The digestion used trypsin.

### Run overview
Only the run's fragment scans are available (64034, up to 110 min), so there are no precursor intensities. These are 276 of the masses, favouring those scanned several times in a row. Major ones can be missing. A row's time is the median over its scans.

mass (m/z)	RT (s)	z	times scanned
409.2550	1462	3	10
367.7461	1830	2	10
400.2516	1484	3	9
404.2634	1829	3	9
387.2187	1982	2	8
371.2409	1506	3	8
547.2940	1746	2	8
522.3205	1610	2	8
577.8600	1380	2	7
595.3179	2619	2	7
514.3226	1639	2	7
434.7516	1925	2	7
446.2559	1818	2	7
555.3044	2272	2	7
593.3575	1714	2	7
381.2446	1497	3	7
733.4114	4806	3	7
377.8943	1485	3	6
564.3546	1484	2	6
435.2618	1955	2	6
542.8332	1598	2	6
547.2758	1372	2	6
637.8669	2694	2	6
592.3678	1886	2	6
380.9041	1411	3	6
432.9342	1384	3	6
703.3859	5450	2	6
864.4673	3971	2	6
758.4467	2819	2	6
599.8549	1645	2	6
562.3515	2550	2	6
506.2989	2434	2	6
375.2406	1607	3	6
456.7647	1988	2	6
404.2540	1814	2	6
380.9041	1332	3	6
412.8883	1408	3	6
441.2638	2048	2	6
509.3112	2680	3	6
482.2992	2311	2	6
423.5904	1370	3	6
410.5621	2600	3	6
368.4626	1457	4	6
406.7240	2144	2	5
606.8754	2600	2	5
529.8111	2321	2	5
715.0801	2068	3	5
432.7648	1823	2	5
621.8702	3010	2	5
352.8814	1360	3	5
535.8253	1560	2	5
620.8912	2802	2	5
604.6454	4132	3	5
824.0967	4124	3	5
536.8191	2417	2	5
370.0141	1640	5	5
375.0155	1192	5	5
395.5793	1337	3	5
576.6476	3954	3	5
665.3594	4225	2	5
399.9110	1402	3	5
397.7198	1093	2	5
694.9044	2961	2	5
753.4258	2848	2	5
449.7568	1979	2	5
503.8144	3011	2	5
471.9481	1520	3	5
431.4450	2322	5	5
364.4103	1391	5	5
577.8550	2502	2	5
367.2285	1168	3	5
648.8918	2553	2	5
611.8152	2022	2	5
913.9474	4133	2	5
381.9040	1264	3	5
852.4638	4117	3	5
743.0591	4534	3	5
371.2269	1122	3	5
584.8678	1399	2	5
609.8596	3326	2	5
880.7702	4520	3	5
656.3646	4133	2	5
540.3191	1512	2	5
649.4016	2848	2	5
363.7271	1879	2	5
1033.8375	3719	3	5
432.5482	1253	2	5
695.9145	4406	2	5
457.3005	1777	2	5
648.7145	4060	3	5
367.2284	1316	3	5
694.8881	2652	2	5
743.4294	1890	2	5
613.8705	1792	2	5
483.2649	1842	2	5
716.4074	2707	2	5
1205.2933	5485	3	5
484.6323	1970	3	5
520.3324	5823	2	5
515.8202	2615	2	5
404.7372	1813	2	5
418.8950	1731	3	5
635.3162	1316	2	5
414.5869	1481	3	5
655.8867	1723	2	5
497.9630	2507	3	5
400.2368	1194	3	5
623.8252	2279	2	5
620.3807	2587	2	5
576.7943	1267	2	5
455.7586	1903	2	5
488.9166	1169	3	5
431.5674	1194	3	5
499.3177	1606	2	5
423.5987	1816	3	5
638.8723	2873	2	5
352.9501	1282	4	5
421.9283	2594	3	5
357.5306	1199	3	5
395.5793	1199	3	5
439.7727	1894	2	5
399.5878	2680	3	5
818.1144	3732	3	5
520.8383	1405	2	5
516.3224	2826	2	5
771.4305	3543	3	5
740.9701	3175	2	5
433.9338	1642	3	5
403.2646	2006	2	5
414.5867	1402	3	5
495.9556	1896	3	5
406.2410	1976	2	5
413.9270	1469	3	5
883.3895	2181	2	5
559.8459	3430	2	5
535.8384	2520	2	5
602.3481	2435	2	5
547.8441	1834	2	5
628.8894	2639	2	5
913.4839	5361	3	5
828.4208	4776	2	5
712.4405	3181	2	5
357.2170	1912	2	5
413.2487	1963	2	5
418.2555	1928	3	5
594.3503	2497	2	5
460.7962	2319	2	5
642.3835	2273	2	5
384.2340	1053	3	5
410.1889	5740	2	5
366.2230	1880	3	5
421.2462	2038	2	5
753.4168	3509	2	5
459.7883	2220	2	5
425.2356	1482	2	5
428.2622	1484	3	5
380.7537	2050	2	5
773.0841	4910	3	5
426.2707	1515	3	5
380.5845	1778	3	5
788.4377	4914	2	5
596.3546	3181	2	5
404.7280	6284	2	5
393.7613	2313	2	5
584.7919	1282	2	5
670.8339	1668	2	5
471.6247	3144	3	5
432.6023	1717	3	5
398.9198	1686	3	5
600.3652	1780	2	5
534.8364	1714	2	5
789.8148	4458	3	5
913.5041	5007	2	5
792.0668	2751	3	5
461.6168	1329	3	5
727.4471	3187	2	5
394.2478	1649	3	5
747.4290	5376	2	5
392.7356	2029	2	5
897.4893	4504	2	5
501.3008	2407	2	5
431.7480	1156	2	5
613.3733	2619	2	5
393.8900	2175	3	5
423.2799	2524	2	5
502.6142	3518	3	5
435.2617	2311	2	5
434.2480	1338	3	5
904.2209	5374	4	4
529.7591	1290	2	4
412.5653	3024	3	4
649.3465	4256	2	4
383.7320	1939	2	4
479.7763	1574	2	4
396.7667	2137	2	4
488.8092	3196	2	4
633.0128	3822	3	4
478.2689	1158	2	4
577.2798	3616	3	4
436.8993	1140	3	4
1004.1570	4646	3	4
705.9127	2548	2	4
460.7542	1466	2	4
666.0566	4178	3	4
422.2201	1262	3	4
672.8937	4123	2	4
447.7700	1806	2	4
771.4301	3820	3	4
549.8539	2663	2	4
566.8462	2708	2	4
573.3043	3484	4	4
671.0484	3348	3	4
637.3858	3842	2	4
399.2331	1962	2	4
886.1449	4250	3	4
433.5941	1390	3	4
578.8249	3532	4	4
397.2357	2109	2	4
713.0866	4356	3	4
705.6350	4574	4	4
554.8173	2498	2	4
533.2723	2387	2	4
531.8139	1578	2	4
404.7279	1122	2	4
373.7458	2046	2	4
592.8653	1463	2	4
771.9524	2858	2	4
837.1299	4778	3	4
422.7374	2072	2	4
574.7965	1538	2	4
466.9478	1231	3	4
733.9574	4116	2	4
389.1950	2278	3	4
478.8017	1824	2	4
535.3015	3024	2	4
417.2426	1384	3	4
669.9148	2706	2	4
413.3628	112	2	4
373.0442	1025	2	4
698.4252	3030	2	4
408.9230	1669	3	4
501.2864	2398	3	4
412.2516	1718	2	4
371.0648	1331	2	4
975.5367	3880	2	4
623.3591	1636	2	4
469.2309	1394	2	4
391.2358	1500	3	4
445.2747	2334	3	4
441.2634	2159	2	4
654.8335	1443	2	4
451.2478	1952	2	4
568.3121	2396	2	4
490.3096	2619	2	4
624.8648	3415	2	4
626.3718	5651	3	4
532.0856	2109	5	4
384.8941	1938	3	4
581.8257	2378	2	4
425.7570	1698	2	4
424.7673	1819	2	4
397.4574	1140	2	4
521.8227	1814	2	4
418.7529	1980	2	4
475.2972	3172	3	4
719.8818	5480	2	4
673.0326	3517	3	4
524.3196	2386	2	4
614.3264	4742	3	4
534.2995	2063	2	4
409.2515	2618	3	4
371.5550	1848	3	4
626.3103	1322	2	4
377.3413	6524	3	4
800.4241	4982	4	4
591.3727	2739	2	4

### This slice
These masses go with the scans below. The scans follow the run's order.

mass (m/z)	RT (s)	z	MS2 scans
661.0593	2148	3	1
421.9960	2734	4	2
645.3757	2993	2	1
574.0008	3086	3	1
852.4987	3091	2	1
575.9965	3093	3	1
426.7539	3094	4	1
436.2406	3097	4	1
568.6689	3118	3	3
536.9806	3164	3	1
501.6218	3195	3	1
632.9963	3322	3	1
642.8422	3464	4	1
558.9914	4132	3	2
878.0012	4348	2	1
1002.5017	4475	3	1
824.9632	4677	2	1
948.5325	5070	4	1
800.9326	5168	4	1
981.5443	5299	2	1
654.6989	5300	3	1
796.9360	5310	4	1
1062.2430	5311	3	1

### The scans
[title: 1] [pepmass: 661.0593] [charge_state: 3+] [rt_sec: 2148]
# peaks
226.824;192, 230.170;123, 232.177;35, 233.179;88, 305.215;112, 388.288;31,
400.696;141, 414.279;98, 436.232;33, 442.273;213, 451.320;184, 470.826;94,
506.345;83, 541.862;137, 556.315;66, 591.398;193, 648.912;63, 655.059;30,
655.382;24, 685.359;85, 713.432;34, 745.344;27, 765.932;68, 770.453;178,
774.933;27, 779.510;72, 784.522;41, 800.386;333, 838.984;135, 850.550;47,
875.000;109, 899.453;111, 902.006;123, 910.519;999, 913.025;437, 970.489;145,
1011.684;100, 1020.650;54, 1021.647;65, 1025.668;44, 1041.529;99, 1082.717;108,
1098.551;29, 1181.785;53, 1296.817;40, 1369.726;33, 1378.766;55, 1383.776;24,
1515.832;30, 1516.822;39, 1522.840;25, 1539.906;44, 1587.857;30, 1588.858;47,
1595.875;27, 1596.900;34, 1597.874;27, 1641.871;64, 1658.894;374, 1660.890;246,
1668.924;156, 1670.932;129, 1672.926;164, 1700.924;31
Peak annotations: y1 at 451.320; y3^2 at 470.826; y4 at 1011.684; y4^2 at 506.345; y5 at 1082.717; y5^2 at 541.862; y6 at 1181.785; y6^2 at 591.398; y7 at 1296.817; y7^2 at 648.912; y8^2 at 713.432; y9 at 1539.906; y9^2 at 770.453; b1 at 442.273; b2 at 556.315; b3 at 685.359; b4 at 800.386; b4^2 at 400.696; b5 at 899.453; b6 at 970.489; b7 at 1041.529; b8 at 1098.551; b9^2 at 765.932; a1 at 414.279; precursor-H2O^3 at 655.059; precursor-NH3^3 at 655.382; intact tag at 305.215
Suggested sequence: [TMTpro]-HNEDVAAGK[TMTpro]K[TMTpro] (prob. 0.99)

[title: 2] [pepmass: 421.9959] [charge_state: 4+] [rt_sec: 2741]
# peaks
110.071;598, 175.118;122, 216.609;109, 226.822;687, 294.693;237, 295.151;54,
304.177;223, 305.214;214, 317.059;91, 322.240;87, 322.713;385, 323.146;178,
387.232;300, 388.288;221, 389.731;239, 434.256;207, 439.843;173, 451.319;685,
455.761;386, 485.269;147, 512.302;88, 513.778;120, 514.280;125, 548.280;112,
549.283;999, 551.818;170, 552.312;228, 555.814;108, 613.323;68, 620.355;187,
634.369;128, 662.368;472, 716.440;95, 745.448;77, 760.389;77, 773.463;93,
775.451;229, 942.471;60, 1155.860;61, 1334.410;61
Peak annotations: y1 at 451.319; y2^2 at 294.693; y4 at 716.440; y5 at 773.463; y5^2 at 387.232; y6^2 at 455.761; y6^3 at 304.177; y7^2 at 512.302; b1 at 434.256; b2 at 549.283; b3 at 662.368; b4 at 775.451; b6^2 at 485.269; b7^2 at 513.778; a3 at 634.369; internal HGGA at 323.146; imm H at 110.071; intact tag at 305.214; b7^2 iso1 at 514.280
Suggested sequence: [TMTpro]-EDLLHGGAHK[TMTpro] (prob. 0.99)

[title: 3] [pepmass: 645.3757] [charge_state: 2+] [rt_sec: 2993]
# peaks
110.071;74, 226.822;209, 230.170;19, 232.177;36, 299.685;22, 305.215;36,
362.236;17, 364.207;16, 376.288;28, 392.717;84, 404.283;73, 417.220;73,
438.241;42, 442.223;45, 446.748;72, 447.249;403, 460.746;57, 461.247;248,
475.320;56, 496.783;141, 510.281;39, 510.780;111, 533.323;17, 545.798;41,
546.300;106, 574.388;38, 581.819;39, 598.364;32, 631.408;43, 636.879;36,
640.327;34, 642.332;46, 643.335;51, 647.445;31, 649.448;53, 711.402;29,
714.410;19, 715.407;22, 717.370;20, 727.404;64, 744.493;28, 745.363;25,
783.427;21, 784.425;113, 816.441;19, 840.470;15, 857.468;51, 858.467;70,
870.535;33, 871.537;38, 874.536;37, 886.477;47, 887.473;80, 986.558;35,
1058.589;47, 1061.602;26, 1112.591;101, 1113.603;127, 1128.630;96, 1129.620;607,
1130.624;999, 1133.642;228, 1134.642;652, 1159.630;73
Peak annotations: y3 at 417.220; y8 at 886.477; b1 at 404.283; b2 at 475.320; b3 at 574.388; b4 at 631.408; b5 at 744.493; a1 at 376.288; intact tag at 305.215
Suggested sequence: [TMTpro]-VAVGLEQNR (prob. 0.90)

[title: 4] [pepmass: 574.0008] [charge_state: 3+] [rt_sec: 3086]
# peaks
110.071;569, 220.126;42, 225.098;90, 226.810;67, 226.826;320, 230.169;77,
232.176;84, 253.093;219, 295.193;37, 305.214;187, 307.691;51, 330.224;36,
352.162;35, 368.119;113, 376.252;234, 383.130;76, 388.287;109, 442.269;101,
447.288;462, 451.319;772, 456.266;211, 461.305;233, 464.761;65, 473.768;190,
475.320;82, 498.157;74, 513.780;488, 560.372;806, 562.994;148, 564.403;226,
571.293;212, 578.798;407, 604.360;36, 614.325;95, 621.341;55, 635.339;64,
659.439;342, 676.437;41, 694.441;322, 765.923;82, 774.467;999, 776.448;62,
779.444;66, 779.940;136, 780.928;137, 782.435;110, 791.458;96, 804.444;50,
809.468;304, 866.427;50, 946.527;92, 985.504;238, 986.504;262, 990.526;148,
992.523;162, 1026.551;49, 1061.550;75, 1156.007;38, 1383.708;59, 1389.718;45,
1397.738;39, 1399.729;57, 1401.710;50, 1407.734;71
Peak annotations: -
Suggested sequence: no peptide assigned

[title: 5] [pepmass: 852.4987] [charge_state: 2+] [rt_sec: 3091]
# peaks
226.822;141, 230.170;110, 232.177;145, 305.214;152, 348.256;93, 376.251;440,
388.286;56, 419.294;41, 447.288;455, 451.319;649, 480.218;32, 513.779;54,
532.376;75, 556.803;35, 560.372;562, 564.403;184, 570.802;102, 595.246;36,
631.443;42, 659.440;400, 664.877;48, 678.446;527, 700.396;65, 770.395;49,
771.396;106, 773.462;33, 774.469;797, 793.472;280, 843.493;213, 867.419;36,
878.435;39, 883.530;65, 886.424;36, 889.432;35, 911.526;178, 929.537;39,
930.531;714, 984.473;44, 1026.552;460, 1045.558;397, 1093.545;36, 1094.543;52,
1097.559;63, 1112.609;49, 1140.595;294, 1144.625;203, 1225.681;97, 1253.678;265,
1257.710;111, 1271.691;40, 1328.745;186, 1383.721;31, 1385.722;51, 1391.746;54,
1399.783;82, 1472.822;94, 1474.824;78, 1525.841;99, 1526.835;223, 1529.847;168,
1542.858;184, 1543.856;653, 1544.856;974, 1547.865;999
Peak annotations: y1 at 451.319; y2 at 564.403; y3 at 678.446; y4 at 793.472; y5 at 930.531; y6 at 1045.558; y7 at 1144.625; y8 at 1257.710; y9 at 1328.745; y9^2 at 664.877; b1 at 376.251; b2 at 447.288; b3 at 560.372; b4 at 659.440; b5 at 774.469; b6 at 911.526; b7 at 1026.552; b7^2 at 513.779; b8 at 1140.595; b8^2 at 570.802; b9 at 1253.678; a1 at 348.256; a2 at 419.294; a3 at 532.376; a4 at 631.443; a6 at 883.530; a9 at 1225.681; precursor-H2O^2 at 843.493; internal HDNI at 480.218; intact tag at 305.214
Suggested sequence: [TMTpro]-AALVDHDNIK[TMTpro] (prob. 0.99)

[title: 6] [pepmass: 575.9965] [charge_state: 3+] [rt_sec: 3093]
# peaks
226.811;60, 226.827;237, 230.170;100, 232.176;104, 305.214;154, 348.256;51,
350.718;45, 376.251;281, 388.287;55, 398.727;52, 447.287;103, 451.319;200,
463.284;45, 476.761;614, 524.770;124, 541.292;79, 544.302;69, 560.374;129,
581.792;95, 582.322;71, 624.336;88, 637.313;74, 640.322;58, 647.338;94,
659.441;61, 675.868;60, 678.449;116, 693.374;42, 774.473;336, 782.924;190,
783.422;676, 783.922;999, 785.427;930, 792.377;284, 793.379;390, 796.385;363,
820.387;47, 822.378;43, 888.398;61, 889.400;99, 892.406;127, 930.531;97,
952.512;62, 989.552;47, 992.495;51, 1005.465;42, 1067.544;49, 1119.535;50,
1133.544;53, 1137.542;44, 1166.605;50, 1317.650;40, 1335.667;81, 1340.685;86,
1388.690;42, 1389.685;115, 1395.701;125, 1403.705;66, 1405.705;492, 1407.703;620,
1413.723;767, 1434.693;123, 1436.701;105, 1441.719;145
Compared with scan 5, the neutral mass is about 21.98 Da heavier. Recurring here: that scan's b1, b2, b3, b4, b5, y1 and y3. Moved by the same mass, divided by the ion's charge: that scan's b7^2 to 524.770, b8^2 to 581.792, y5 to 952.512, y6 to 1067.544, y7 to 1166.605.
Peak annotations: y1 at 451.319; y3 at 678.449; y5 at 952.512; y5^2 at 476.761; y6 at 1067.544; y7 at 1166.605; y9^2 at 675.868; b1 at 376.251; b2 at 447.287; b3 at 560.374; b4 at 659.441; b5 at 774.473; b7^2 at 524.770; b8^2 at 581.792; a1 at 348.256; intact tag at 305.214
Suggested sequence: [TMTpro]-AALVDHDNIK[TMTpro] with a sodium ion in place of a proton (+21.982 Da) (unlocalised) (prob. 0.90)

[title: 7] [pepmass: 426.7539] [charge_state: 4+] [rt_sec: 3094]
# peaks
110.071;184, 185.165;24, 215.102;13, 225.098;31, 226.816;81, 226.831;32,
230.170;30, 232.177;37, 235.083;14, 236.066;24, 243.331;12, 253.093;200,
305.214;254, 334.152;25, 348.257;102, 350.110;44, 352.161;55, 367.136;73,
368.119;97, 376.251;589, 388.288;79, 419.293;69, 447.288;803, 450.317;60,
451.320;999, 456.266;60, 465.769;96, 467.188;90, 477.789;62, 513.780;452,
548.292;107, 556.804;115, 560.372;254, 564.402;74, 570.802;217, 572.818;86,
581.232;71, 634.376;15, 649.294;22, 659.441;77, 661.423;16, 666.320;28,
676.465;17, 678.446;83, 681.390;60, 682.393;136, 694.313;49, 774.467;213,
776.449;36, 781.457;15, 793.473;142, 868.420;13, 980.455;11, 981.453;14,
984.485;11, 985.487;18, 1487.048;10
Same neutral mass as scan 5, in a different charge state and at about the same time. The peaks in common include that scan's b4, b5, b7^2, b8^2, y1, y2, y3 and y4.
Peak annotations: y1 at 451.320; y2 at 564.402; y3 at 678.446; y4 at 793.473; y5^2 at 465.769; y7^2 at 572.818; b1 at 376.251; b2 at 447.288; b3 at 560.372; b4 at 659.441; b5 at 774.467; b6^2 at 456.266; b7^2 at 513.780; b8^2 at 570.802; y3-NH3 at 661.423; y4-NH3 at 776.449; a1 at 348.257; a2 at 419.293; internal VD at 215.102; internal DH-CO at 225.098; internal DH at 253.093; internal VDH at 352.161; internal HDN at 367.136; internal DHD at 368.119; internal VDHD at 467.188; imm H at 110.071; intact tag at 305.214
Suggested sequence: [TMTpro]-AALVDHDNIK[TMTpro] (prob. 0.99)

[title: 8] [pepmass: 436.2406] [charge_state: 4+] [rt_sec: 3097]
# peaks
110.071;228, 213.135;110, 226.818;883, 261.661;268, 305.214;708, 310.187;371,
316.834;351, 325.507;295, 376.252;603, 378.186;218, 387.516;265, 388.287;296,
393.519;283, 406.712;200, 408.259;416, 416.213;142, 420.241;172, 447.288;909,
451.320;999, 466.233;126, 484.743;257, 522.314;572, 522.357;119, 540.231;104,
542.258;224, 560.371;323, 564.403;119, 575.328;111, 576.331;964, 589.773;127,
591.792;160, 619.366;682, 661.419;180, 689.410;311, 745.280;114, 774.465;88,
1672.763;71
Relative to scan 7, this peptide measures about 37.95 Da heavier. The peaks in common include scan 7's b1, b2, b3, b5, y1 and y2. Moved by the same mass, divided by the ion's charge: scan 7's b8^2 to 589.773, y5^2 to 484.743, y7^2 to 591.792.
Peak annotations: y1 at 451.320; y2 at 564.403; y4^2 at 416.213; y5^2 at 484.743; y6^2 at 542.258; y7^2 at 591.792; b1 at 376.252; b2 at 447.288; b3 at 560.371; b5 at 774.465; b8^2 at 589.773; y3-NH3 at 661.419; imm H at 110.071; intact tag at 305.214
Suggested sequence: [TMTpro]-AALVDHDNIK[TMTpro] and a calcium ion in place of two protons (+37.947 Da), position not fixed by the fragments (prob. 0.90)

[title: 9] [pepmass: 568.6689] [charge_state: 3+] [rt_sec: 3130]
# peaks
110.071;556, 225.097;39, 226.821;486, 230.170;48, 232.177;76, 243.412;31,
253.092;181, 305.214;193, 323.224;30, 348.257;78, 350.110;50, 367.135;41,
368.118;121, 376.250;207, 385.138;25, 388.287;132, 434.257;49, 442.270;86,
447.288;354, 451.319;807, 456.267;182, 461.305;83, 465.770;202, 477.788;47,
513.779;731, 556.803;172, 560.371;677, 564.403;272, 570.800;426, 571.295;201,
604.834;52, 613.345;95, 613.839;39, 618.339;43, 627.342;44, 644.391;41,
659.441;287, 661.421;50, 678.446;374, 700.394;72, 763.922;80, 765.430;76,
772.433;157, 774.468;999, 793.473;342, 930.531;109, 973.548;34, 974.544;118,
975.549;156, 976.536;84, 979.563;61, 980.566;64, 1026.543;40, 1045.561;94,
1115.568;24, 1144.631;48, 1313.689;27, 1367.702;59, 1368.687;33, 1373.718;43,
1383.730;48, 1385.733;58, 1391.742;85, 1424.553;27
Same neutral mass as scan 7, at another charge. Shared peaks include scan 7's b6^2, b7^2, b8^2, y1, y2, y3, y4 and y5^2.
Peak annotations: y1 at 451.319; y2 at 564.403; y3 at 678.446; y4 at 793.473; y5 at 930.531; y5^2 at 465.770; y6 at 1045.561; y7 at 1144.631; b1 at 376.250; b2 at 447.288; b3 at 560.371; b4 at 659.441; b5 at 774.468; b6^2 at 456.267; b7^2 at 513.779; b8^2 at 570.800; b9^2 at 627.342; y3-NH3 at 661.421; b9-H2O^2 at 618.339; a1 at 348.257; internal DH-CO at 225.097; internal DH at 253.092; internal HDN at 367.135; internal DHD at 368.118; imm H at 110.071; intact tag at 305.214
Suggested sequence: [TMTpro]-AALVDHDNIK[TMTpro] (prob. 0.99)

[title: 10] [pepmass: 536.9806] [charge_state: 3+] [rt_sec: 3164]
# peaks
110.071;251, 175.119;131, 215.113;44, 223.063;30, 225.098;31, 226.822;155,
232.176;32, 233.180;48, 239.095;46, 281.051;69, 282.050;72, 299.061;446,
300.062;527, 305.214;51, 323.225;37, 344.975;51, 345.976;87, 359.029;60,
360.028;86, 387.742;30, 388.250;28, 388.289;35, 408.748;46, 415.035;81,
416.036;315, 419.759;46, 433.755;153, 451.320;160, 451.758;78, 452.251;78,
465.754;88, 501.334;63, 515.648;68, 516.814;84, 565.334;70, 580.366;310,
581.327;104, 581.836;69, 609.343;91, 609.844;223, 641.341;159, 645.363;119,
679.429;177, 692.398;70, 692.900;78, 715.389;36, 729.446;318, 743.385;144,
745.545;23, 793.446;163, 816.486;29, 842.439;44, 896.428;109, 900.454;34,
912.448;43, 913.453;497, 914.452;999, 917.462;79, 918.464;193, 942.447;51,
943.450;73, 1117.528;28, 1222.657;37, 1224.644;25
Peak annotations: y1 at 451.320; y2 at 580.366; y3 at 679.429; y4 at 816.486; y4^2 at 408.748; b1 at 452.251; b2 at 565.334; b4 at 793.446; b5^2 at 465.754; b2-CH4SO at 501.334; b4-CH4SO at 729.446; precursor-CH4SO^3 at 515.648; imm H at 110.071; intact tag at 305.214
Suggested sequence: [TMTpro]-M[Oxidation]LIDHVEK[TMTpro] (prob. 0.99)

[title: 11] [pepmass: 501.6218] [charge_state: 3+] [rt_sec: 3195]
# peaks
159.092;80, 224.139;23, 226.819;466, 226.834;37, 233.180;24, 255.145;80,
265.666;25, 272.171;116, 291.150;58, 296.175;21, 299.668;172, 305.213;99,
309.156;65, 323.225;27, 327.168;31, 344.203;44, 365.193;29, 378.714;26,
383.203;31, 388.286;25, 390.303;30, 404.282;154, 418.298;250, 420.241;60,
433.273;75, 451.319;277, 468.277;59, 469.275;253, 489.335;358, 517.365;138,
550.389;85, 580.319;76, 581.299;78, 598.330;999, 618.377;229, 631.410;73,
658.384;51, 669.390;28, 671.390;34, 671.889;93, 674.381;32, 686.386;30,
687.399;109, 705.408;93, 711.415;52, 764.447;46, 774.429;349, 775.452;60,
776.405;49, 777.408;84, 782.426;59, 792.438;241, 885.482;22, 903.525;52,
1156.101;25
Peak annotations: y2 at 272.171; y5 at 598.330; y5^2 at 299.668; y6 at 711.415; y8 at 885.482; b1 at 418.298; b2 at 489.335; b3 at 618.377; b4 at 705.408; b5 at 792.438; y2-NH3 at 255.145; y3-NH3 at 383.203; y5-H2O at 580.319; y5-NH3 at 581.299; b4-H2O at 687.399; b5-H2O at 774.429; a1 at 390.303; a5 at 764.447; internal PTQ-H2O at 309.156; internal PTQ at 327.168; intact tag at 305.213
Suggested sequence: [TMTpro]-LAESSLPTQPR (prob. 0.99)

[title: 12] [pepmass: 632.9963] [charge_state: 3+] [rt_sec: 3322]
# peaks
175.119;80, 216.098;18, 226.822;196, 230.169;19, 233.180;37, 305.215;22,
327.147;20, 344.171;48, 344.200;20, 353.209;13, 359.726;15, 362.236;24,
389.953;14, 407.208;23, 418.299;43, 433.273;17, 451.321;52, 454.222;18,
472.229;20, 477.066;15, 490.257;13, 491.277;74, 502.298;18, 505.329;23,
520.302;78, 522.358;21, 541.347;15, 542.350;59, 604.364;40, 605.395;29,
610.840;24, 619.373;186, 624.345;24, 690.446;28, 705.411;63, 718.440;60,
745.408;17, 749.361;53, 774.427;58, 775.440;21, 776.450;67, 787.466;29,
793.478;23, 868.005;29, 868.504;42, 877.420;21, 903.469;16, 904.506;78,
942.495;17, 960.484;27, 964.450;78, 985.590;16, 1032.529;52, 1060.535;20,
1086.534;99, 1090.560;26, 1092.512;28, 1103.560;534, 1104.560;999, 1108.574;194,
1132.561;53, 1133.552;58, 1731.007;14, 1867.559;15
Peak annotations: y1 at 175.119; y3 at 407.208; y6 at 749.361; y7 at 877.420; y8 at 964.450; y9 at 1092.512; b1 at 418.299; b2 at 505.329; b3 at 619.373; b4 at 718.440; b5-H2O at 787.466; a4 at 690.446; intact tag at 305.215
Suggested sequence: [TMTpro]-LSNVSQSQNDLMTR (prob. 0.99)
Likely also present: [TMTpro]-GELTAQWR (2+, m/z 632.85): b2 at 491.277; b3 at 604.364; b4 at 705.411; y6 at 774.427; b5 at 776.450; y7 at 903.469; b6 at 904.506

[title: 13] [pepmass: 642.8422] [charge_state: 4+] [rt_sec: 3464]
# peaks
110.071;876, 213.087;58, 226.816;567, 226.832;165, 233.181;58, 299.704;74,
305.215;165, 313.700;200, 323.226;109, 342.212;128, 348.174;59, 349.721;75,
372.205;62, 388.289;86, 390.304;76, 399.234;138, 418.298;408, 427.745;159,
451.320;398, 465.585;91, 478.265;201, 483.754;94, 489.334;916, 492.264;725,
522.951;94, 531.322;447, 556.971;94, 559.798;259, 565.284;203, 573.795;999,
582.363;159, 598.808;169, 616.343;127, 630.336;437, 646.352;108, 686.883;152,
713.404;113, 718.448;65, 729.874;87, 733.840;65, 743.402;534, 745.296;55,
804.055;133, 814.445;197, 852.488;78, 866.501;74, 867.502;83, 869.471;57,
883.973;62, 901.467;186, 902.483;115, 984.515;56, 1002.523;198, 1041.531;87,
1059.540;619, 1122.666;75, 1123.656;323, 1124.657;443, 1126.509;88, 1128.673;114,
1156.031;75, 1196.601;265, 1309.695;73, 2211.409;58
Peak annotations: y5 at 531.322; y6 at 646.352; y7 at 743.402; y7^2 at 372.205; y8 at 814.445; y9 at 901.467; y10 at 1002.523; y11 at 1059.540; y12 at 1196.601; y12^2 at 598.808; y13 at 1309.695; b1 at 418.298; b2 at 489.334; b3^2 at 313.700; b4^2 at 342.212; b5^2 at 399.234; b6^2 at 427.745; b7^2 at 492.264; b8^2 at 573.795; b9^2 at 630.336; b10^2 at 686.883; b12^3 at 522.951; y10-H2O at 984.515; y11-H2O at 1041.531; b7-NH3^2 at 483.754; b8-NH3^2 at 565.284; a1 at 390.304; internal PD at 213.087; imm H at 110.071; intact tag at 305.215
Suggested sequence: [TMTpro]-LAHGNGEYLIHGTSAPDSVGLR (prob. 0.99)

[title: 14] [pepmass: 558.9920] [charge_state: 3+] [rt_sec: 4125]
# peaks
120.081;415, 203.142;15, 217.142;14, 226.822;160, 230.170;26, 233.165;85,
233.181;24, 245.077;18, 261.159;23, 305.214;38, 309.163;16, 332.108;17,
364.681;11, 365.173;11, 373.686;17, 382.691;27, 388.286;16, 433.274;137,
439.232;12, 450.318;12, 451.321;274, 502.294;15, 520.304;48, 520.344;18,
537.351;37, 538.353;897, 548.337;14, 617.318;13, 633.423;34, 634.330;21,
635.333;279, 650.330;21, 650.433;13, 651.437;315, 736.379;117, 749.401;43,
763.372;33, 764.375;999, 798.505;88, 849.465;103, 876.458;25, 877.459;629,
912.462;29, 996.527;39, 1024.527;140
Peak annotations: y1 at 451.321; y2 at 538.353; y3 at 651.437; y4 at 798.505; b1 at 433.274; b2 at 520.304; b3 at 635.333; b4 at 764.375; b5 at 877.459; b6 at 1024.527; y2-H2O at 520.344; y3-H2O at 633.423; b2-H2O at 502.294; b3-H2O at 617.318; a4 at 736.379; a5 at 849.465; a6 at 996.527; internal LF-CO at 233.165; internal DE at 245.077; internal LF at 261.159; internal SDE at 332.108; imm F at 120.081; intact tag at 305.214
Suggested sequence: [TMTpro]-QSDELFLSK[TMTpro] (prob. 0.99)

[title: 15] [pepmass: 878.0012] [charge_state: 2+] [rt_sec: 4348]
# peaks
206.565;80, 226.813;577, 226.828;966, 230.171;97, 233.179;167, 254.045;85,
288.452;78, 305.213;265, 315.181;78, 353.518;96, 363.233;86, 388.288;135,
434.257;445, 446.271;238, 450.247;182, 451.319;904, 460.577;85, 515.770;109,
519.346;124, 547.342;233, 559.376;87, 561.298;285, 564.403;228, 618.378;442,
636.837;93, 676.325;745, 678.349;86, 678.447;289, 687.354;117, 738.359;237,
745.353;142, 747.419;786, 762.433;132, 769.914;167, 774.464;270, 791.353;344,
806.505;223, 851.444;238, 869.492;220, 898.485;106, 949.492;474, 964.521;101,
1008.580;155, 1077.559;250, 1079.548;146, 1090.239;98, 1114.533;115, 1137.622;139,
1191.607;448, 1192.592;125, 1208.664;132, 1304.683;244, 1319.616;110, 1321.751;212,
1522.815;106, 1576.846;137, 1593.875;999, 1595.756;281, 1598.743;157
Peak annotations: y1 at 451.319; y2 at 564.403; y3 at 678.447; y4 at 806.505; y6 at 1008.580; y7 at 1137.622; y8 at 1208.664; y9 at 1321.751; b1 at 434.257; b2 at 547.342; b3 at 618.378; b4 at 747.419; b6 at 949.492; b7 at 1077.559; b8 at 1191.607; b9 at 1304.683; a2 at 519.346; precursor-NH3^2 at 869.492; intact tag at 305.213
Suggested sequence: [TMTpro]-ELAEMAQNIK[TMTpro] (prob. 0.99)

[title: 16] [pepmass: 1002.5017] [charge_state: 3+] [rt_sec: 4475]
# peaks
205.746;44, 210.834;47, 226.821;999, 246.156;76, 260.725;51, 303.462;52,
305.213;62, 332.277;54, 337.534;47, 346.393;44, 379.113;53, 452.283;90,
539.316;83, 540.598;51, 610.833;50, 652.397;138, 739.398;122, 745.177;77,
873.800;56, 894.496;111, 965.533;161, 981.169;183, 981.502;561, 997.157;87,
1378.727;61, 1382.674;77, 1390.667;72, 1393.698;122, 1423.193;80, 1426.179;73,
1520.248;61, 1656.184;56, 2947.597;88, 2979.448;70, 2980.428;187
Peak annotations: y2 at 246.156; y9 at 1378.727; y10^2 at 739.398; b1 at 452.283; b2 at 539.316; b3 at 652.397; b5 at 894.496; b6 at 965.533; precursor-CH4SO^3 at 981.169; intact tag at 305.213; precursor-CH4SO^3 iso1 at 981.502
Suggested sequence: [TMTpro]-FSINQAWDM[Oxidation]DVEEAQK[TMTpro]NEAR (prob. 0.90)

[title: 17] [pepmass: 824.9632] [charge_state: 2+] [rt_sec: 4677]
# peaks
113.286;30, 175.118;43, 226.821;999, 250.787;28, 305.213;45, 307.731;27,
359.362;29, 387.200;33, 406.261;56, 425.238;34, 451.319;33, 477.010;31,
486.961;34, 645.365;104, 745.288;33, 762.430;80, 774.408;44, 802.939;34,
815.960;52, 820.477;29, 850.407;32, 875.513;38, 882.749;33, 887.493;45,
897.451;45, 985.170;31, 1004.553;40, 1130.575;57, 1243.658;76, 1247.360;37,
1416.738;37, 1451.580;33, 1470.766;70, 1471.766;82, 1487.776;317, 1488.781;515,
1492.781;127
Peak annotations: y1 at 175.118; y6 at 645.365; y7 at 774.408; y8 at 887.493; y10 at 1130.575; y11 at 1243.658; b1 at 406.261; b4 at 762.430; b5 at 875.513; b6 at 1004.553; y4-NH3 at 387.200; precursor-H2O^2 at 815.960; intact tag at 305.213
Suggested sequence: [TMTpro]-TLNELEQLTGAR (prob. 0.99)

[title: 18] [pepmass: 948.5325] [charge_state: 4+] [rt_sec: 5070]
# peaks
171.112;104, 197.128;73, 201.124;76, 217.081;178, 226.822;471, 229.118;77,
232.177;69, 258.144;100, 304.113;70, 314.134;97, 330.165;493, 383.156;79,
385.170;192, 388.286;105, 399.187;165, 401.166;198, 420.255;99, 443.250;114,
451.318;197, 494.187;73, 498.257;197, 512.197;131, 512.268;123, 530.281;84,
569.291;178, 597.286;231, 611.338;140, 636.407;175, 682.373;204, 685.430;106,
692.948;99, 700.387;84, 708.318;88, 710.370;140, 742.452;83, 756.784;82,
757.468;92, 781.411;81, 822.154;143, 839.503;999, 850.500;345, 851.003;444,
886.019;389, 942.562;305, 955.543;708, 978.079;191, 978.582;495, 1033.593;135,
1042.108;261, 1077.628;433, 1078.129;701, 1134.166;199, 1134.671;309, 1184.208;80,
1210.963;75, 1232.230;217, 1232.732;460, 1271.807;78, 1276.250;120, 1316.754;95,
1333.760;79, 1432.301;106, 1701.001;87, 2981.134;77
Peak annotations: y1 at 451.318; y3 at 685.430; y4 at 742.452; y5 at 839.503; y5^2 at 420.255; y6 at 1271.807; y6^2 at 636.407; y7^2 at 692.948; y8^2 at 757.468; y10^2 at 850.500; y11^2 at 886.019; y12^2 at 942.562; y13^2 at 978.079; y14^2 at 1042.108; y15^2 at 1077.628; y16^2 at 1134.166; y18^2 at 1232.230; y22^2 at 1432.301; b2 at 217.081; b3 at 330.165; b4 at 443.250; b5 at 530.281; b7 at 700.387; y14-NH3^2 at 1033.593; b5-H2O at 512.268; b6-H2O at 611.338; b7-H2O at 682.373; internal VA at 171.112; internal PV at 197.128; internal IS at 201.124; internal DL at 229.118; internal SVA at 258.144; internal TDS at 304.113; internal PTD at 314.134; internal DSPV at 399.187; internal PTDS at 401.166; internal PTDSPV at 597.286; y10^2 iso1 at 851.003; y15^2 iso1 at 1078.129; y16^2 iso1 at 1134.671; y18^2 iso1 at 1232.732
Suggested sequence: TDLISVAVEPTDSPVIAQALAGEEIK[TMTpro]PGPHK[TMTpro] (prob. 0.99)

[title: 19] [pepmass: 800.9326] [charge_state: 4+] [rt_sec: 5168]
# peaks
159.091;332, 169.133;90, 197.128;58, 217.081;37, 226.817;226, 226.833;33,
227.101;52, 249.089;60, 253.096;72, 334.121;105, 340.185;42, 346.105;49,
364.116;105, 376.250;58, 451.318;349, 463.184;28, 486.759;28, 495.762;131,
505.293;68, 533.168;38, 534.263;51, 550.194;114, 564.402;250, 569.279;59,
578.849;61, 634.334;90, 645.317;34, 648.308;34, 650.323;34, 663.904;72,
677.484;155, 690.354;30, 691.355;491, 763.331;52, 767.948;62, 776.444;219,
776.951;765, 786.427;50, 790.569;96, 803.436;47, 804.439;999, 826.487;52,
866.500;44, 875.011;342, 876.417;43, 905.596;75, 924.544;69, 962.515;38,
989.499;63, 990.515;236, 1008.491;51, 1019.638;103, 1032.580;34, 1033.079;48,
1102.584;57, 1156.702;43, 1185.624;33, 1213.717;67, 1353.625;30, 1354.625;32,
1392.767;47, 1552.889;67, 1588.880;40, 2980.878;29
Peak annotations: y1 at 451.318; y2 at 564.402; y3 at 677.484; y4 at 790.569; y5 at 905.596; y6 at 1019.638; y7 at 1156.702; y7^2 at 578.849; y8 at 1213.717; y9^2 at 663.904; y11 at 1552.889; y11^2 at 776.951; y12^2 at 826.487; y13^2 at 875.011; y14^2 at 924.544; y16^2 at 1032.580; b1 at 376.250; b2 at 505.293; b3 at 634.334; b4 at 691.355; b5 at 804.439; b6 at 990.515; b9 at 1353.625; y11-H2O^2 at 767.948; y13-NH3^2 at 866.500; b5-H2O at 786.427; a5 at 776.444; internal VP-CO at 169.133; internal VP at 197.128; internal TD at 217.081; internal PE at 227.101; internal M[Oxidation]T at 249.089; internal WM[Oxidation] at 334.121; internal PEL at 340.185; internal M[Oxidation]TD-H2O at 346.105; internal M[Oxidation]TD at 364.116; internal M[Oxidation]TDV at 463.184; internal PELGH at 534.263; internal WM[Oxidation]TD at 550.194; internal PELGHN at 648.308; imm W at 159.091; y16^2 iso1 at 1033.079; b9 iso1 at 1354.625
Suggested sequence: [TMTpro]-AEEGIWM[Oxidation]TDVPVPELGHNDLLIK[TMTpro] (prob. 0.99)

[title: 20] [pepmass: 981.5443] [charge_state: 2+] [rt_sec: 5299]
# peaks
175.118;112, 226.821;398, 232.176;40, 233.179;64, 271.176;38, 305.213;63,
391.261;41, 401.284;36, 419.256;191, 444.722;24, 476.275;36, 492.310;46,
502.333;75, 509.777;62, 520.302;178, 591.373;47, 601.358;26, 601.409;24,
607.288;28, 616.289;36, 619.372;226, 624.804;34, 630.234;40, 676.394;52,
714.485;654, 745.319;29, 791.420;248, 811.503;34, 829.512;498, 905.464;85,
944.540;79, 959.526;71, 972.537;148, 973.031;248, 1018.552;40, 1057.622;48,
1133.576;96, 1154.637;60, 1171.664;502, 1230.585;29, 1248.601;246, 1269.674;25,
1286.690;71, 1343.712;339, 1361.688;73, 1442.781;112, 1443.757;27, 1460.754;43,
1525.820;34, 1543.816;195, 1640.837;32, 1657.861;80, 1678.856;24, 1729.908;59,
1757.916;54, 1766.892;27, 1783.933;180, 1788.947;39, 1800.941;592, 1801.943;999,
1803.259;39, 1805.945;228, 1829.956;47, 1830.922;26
Peak annotations: y1 at 175.118; y3 at 401.284; y4 at 502.333; y6 at 714.485; y7 at 829.512; y8 at 944.540; y9 at 1057.622; y10 at 1171.664; y11 at 1286.690; y12 at 1343.712; y13 at 1442.781; y14 at 1543.816; b1 at 419.256; b2 at 520.302; b3 at 619.372; b4 at 676.394; b5 at 791.420; b6 at 905.464; b7 at 1018.552; b8 at 1133.576; b9 at 1248.601; b10 at 1361.688; b11 at 1460.754; y2-NH3 at 271.176; y7-H2O at 811.503; y10-NH3 at 1154.637; y11-NH3 at 1269.674; y14-H2O at 1525.820; b3-H2O at 601.358; b9-H2O at 1230.585; b13-NH3 at 1657.861; a1 at 391.261; a2 at 492.310; a3 at 591.373; precursor-H2O^2 at 972.537; precursor-NH3^2 at 973.031; intact tag at 305.213
Suggested sequence: [TMTpro]-NTVGDNLDDLVTILR (prob. 0.99)

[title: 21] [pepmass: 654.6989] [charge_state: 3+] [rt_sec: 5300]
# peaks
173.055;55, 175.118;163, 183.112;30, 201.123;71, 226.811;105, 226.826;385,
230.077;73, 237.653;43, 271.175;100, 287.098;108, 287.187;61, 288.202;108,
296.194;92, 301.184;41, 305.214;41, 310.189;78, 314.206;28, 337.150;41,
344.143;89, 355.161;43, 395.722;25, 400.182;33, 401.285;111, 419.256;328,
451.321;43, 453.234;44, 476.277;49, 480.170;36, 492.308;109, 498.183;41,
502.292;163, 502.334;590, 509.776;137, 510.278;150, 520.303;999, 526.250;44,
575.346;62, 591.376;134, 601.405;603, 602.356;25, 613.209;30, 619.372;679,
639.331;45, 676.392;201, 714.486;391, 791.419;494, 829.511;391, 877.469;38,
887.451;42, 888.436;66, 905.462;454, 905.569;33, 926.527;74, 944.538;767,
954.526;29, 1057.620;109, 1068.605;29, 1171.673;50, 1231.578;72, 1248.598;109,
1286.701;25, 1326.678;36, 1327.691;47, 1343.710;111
Same neutral mass as scan 20, in a different charge state and at about the same time. Recurring here: that scan's y4, y6, y7, y8, y9, y10, y11 and y12.
Peak annotations: y1 at 175.118; y2 at 288.202; y3 at 401.285; y4 at 502.334; y5 at 601.405; y6 at 714.486; y7 at 829.511; y8 at 944.538; y9 at 1057.620; y10 at 1171.673; y11 at 1286.701; y12 at 1343.710; b1 at 419.256; b2 at 520.303; b3 at 619.372; b4 at 676.392; b5 at 791.419; b6 at 905.462; b9 at 1248.598; y2-NH3 at 271.175; y8-H2O at 926.527; y12-NH3 at 1326.678; b2-H2O at 502.292; b6-H2O at 887.451; b6-NH3 at 888.436; b9-NH3 at 1231.578; a2 at 492.308; a3 at 591.376; a6 at 877.469; internal GD at 173.055; internal TV-H2O at 183.112; internal TV at 201.123; internal DN at 230.077; internal GDN at 287.098; internal LVT-H2O at 296.194; internal LVT at 314.206; internal LDD at 344.143; internal GDNL at 400.182; intact tag at 305.214; y12-NH3 iso1 at 1327.691
Suggested sequence: [TMTpro]-NTVGDNLDDLVTILR (prob. 0.99)

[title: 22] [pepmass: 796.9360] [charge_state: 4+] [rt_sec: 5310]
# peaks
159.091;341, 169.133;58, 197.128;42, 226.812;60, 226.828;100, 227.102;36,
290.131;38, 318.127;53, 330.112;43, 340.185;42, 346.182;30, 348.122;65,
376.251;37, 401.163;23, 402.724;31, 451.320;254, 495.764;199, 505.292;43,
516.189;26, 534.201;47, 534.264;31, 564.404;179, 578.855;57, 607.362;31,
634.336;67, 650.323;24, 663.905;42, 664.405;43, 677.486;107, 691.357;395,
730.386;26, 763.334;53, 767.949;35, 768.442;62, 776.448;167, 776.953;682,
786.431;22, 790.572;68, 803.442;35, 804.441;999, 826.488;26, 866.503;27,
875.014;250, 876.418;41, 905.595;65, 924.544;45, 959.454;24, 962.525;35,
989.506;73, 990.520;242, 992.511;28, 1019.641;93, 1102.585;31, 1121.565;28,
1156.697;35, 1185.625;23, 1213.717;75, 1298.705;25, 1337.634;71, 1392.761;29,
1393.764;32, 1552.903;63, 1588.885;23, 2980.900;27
Compared with scan 19, the neutral mass is about 15.99 Da lighter. Shared peaks include scan 19's y7^2, y8, y9^2, y11, y11^2, y12^2, y13^2 and y14^2. Shifted by that mass: that scan's b9 to 1337.634.
Peak annotations: y1 at 451.320; y2 at 564.404; y3 at 677.486; y4 at 790.572; y5 at 905.595; y6 at 1019.641; y7 at 1156.697; y7^2 at 578.855; y8 at 1213.717; y8^2 at 607.362; y9^2 at 663.905; y11 at 1552.903; y11^2 at 776.953; y12^2 at 826.488; y13^2 at 875.014; y14^2 at 924.544; b1 at 376.251; b2 at 505.292; b3 at 634.336; b4 at 691.357; b5 at 804.441; b6 at 990.520; b7 at 1121.565; b9 at 1337.634; y11-H2O^2 at 767.949; y11-NH3^2 at 768.442; y13-NH3^2 at 866.503; b5-H2O at 786.431; a5 at 776.448; a6 at 962.525; internal VP-CO at 169.133; internal VP at 197.128; internal PE at 227.102; internal WM-CO at 290.131; internal WM at 318.127; internal MTD-H2O at 330.112; internal PEL at 340.185; internal MTD at 348.122; internal WMTD at 534.201; internal PELGH at 534.264; imm W at 159.091; y9^2 iso1 at 664.405
Suggested sequence: [TMTpro]-AEEGIWMTDVPVPELGHNDLLIK[TMTpro] (prob. 0.99)

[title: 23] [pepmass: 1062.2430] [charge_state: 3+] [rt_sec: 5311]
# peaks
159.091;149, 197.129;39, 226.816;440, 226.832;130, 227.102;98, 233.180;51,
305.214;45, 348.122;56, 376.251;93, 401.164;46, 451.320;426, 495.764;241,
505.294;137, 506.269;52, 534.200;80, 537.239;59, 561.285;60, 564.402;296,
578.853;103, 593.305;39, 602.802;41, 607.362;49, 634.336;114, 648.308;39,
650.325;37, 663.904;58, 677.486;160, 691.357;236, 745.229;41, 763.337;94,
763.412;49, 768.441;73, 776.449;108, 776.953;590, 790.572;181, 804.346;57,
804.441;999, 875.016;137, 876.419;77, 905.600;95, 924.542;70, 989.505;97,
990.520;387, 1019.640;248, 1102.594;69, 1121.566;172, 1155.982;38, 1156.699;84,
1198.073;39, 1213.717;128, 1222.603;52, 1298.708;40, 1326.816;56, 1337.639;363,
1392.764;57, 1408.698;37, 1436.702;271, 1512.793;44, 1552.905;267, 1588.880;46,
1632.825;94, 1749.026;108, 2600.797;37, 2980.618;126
The same neutral mass as scan 22, in a different charge state and at about the same time. Recurring here: that scan's y7^2, y8, y8^2, y9^2, y11, y11^2, y13^2 and y14^2.
Peak annotations: y1 at 451.320; y2 at 564.402; y3 at 677.486; y4 at 790.572; y5 at 905.600; y6 at 1019.640; y7 at 1156.699; y7^2 at 578.853; y8 at 1213.717; y8^2 at 607.362; y9 at 1326.816; y9^2 at 663.904; y11 at 1552.905; y11^2 at 776.953; y13 at 1749.026; y13^2 at 875.016; y14^2 at 924.542; b1 at 376.251; b2 at 505.294; b3 at 634.336; b4 at 691.357; b5 at 804.441; b6 at 990.520; b7 at 1121.566; b8 at 1222.603; b9 at 1337.639; b10 at 1436.702; b12 at 1632.825; b19^2 at 1198.073; y11-NH3^2 at 768.441; a5 at 776.449; internal VP at 197.129; internal PE at 227.102; internal MTD at 348.122; internal WMTD at 534.200; internal PELGHN at 648.308; imm W at 159.091; intact tag at 305.214
Suggested sequence: [TMTpro]-AEEGIWMTDVPVPELGHNDLLIK[TMTpro] (prob. 0.99)

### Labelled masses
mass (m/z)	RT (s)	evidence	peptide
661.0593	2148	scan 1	[TMTpro]-HNEDVAAGK[TMTpro]K[TMTpro]
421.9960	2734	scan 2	[TMTpro]-EDLLHGGAHK[TMTpro]
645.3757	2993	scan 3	[TMTpro]-VAVGLEQNR
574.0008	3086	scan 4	not assigned
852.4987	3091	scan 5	[TMTpro]-AALVDHDNIK[TMTpro]
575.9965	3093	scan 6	[TMTpro]-AALVDHDNIK[TMTpro], carrying a sodium ion in place of a proton (+21.982 Da) at an undetermined site
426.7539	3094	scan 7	[TMTpro]-AALVDHDNIK[TMTpro]
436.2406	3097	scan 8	[TMTpro]-AALVDHDNIK[TMTpro] with a calcium ion in place of two protons (+37.947 Da) (unlocalised)
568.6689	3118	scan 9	[TMTpro]-AALVDHDNIK[TMTpro]
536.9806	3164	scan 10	[TMTpro]-M[Oxidation]LIDHVEK[TMTpro]
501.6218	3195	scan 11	[TMTpro]-LAESSLPTQPR
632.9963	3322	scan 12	[TMTpro]-LSNVSQSQNDLMTR
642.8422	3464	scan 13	[TMTpro]-LAHGNGEYLIHGTSAPDSVGLR
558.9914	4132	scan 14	[TMTpro]-QSDELFLSK[TMTpro]
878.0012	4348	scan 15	[TMTpro]-ELAEMAQNIK[TMTpro]
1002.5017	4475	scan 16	[TMTpro]-FSINQAWDM[Oxidation]DVEEAQK[TMTpro]NEAR
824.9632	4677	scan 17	[TMTpro]-TLNELEQLTGAR
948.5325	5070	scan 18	TDLISVAVEPTDSPVIAQALAGEEIK[TMTpro]PGPHK[TMTpro]
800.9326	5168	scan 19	[TMTpro]-AEEGIWM[Oxidation]TDVPVPELGHNDLLIK[TMTpro]
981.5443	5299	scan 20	[TMTpro]-NTVGDNLDDLVTILR
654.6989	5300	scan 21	[TMTpro]-NTVGDNLDDLVTILR
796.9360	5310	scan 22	[TMTpro]-AEEGIWMTDVPVPELGHNDLLIK[TMTpro]
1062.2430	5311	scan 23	[TMTpro]-AEEGIWMTDVPVPELGHNDLLIK[TMTpro]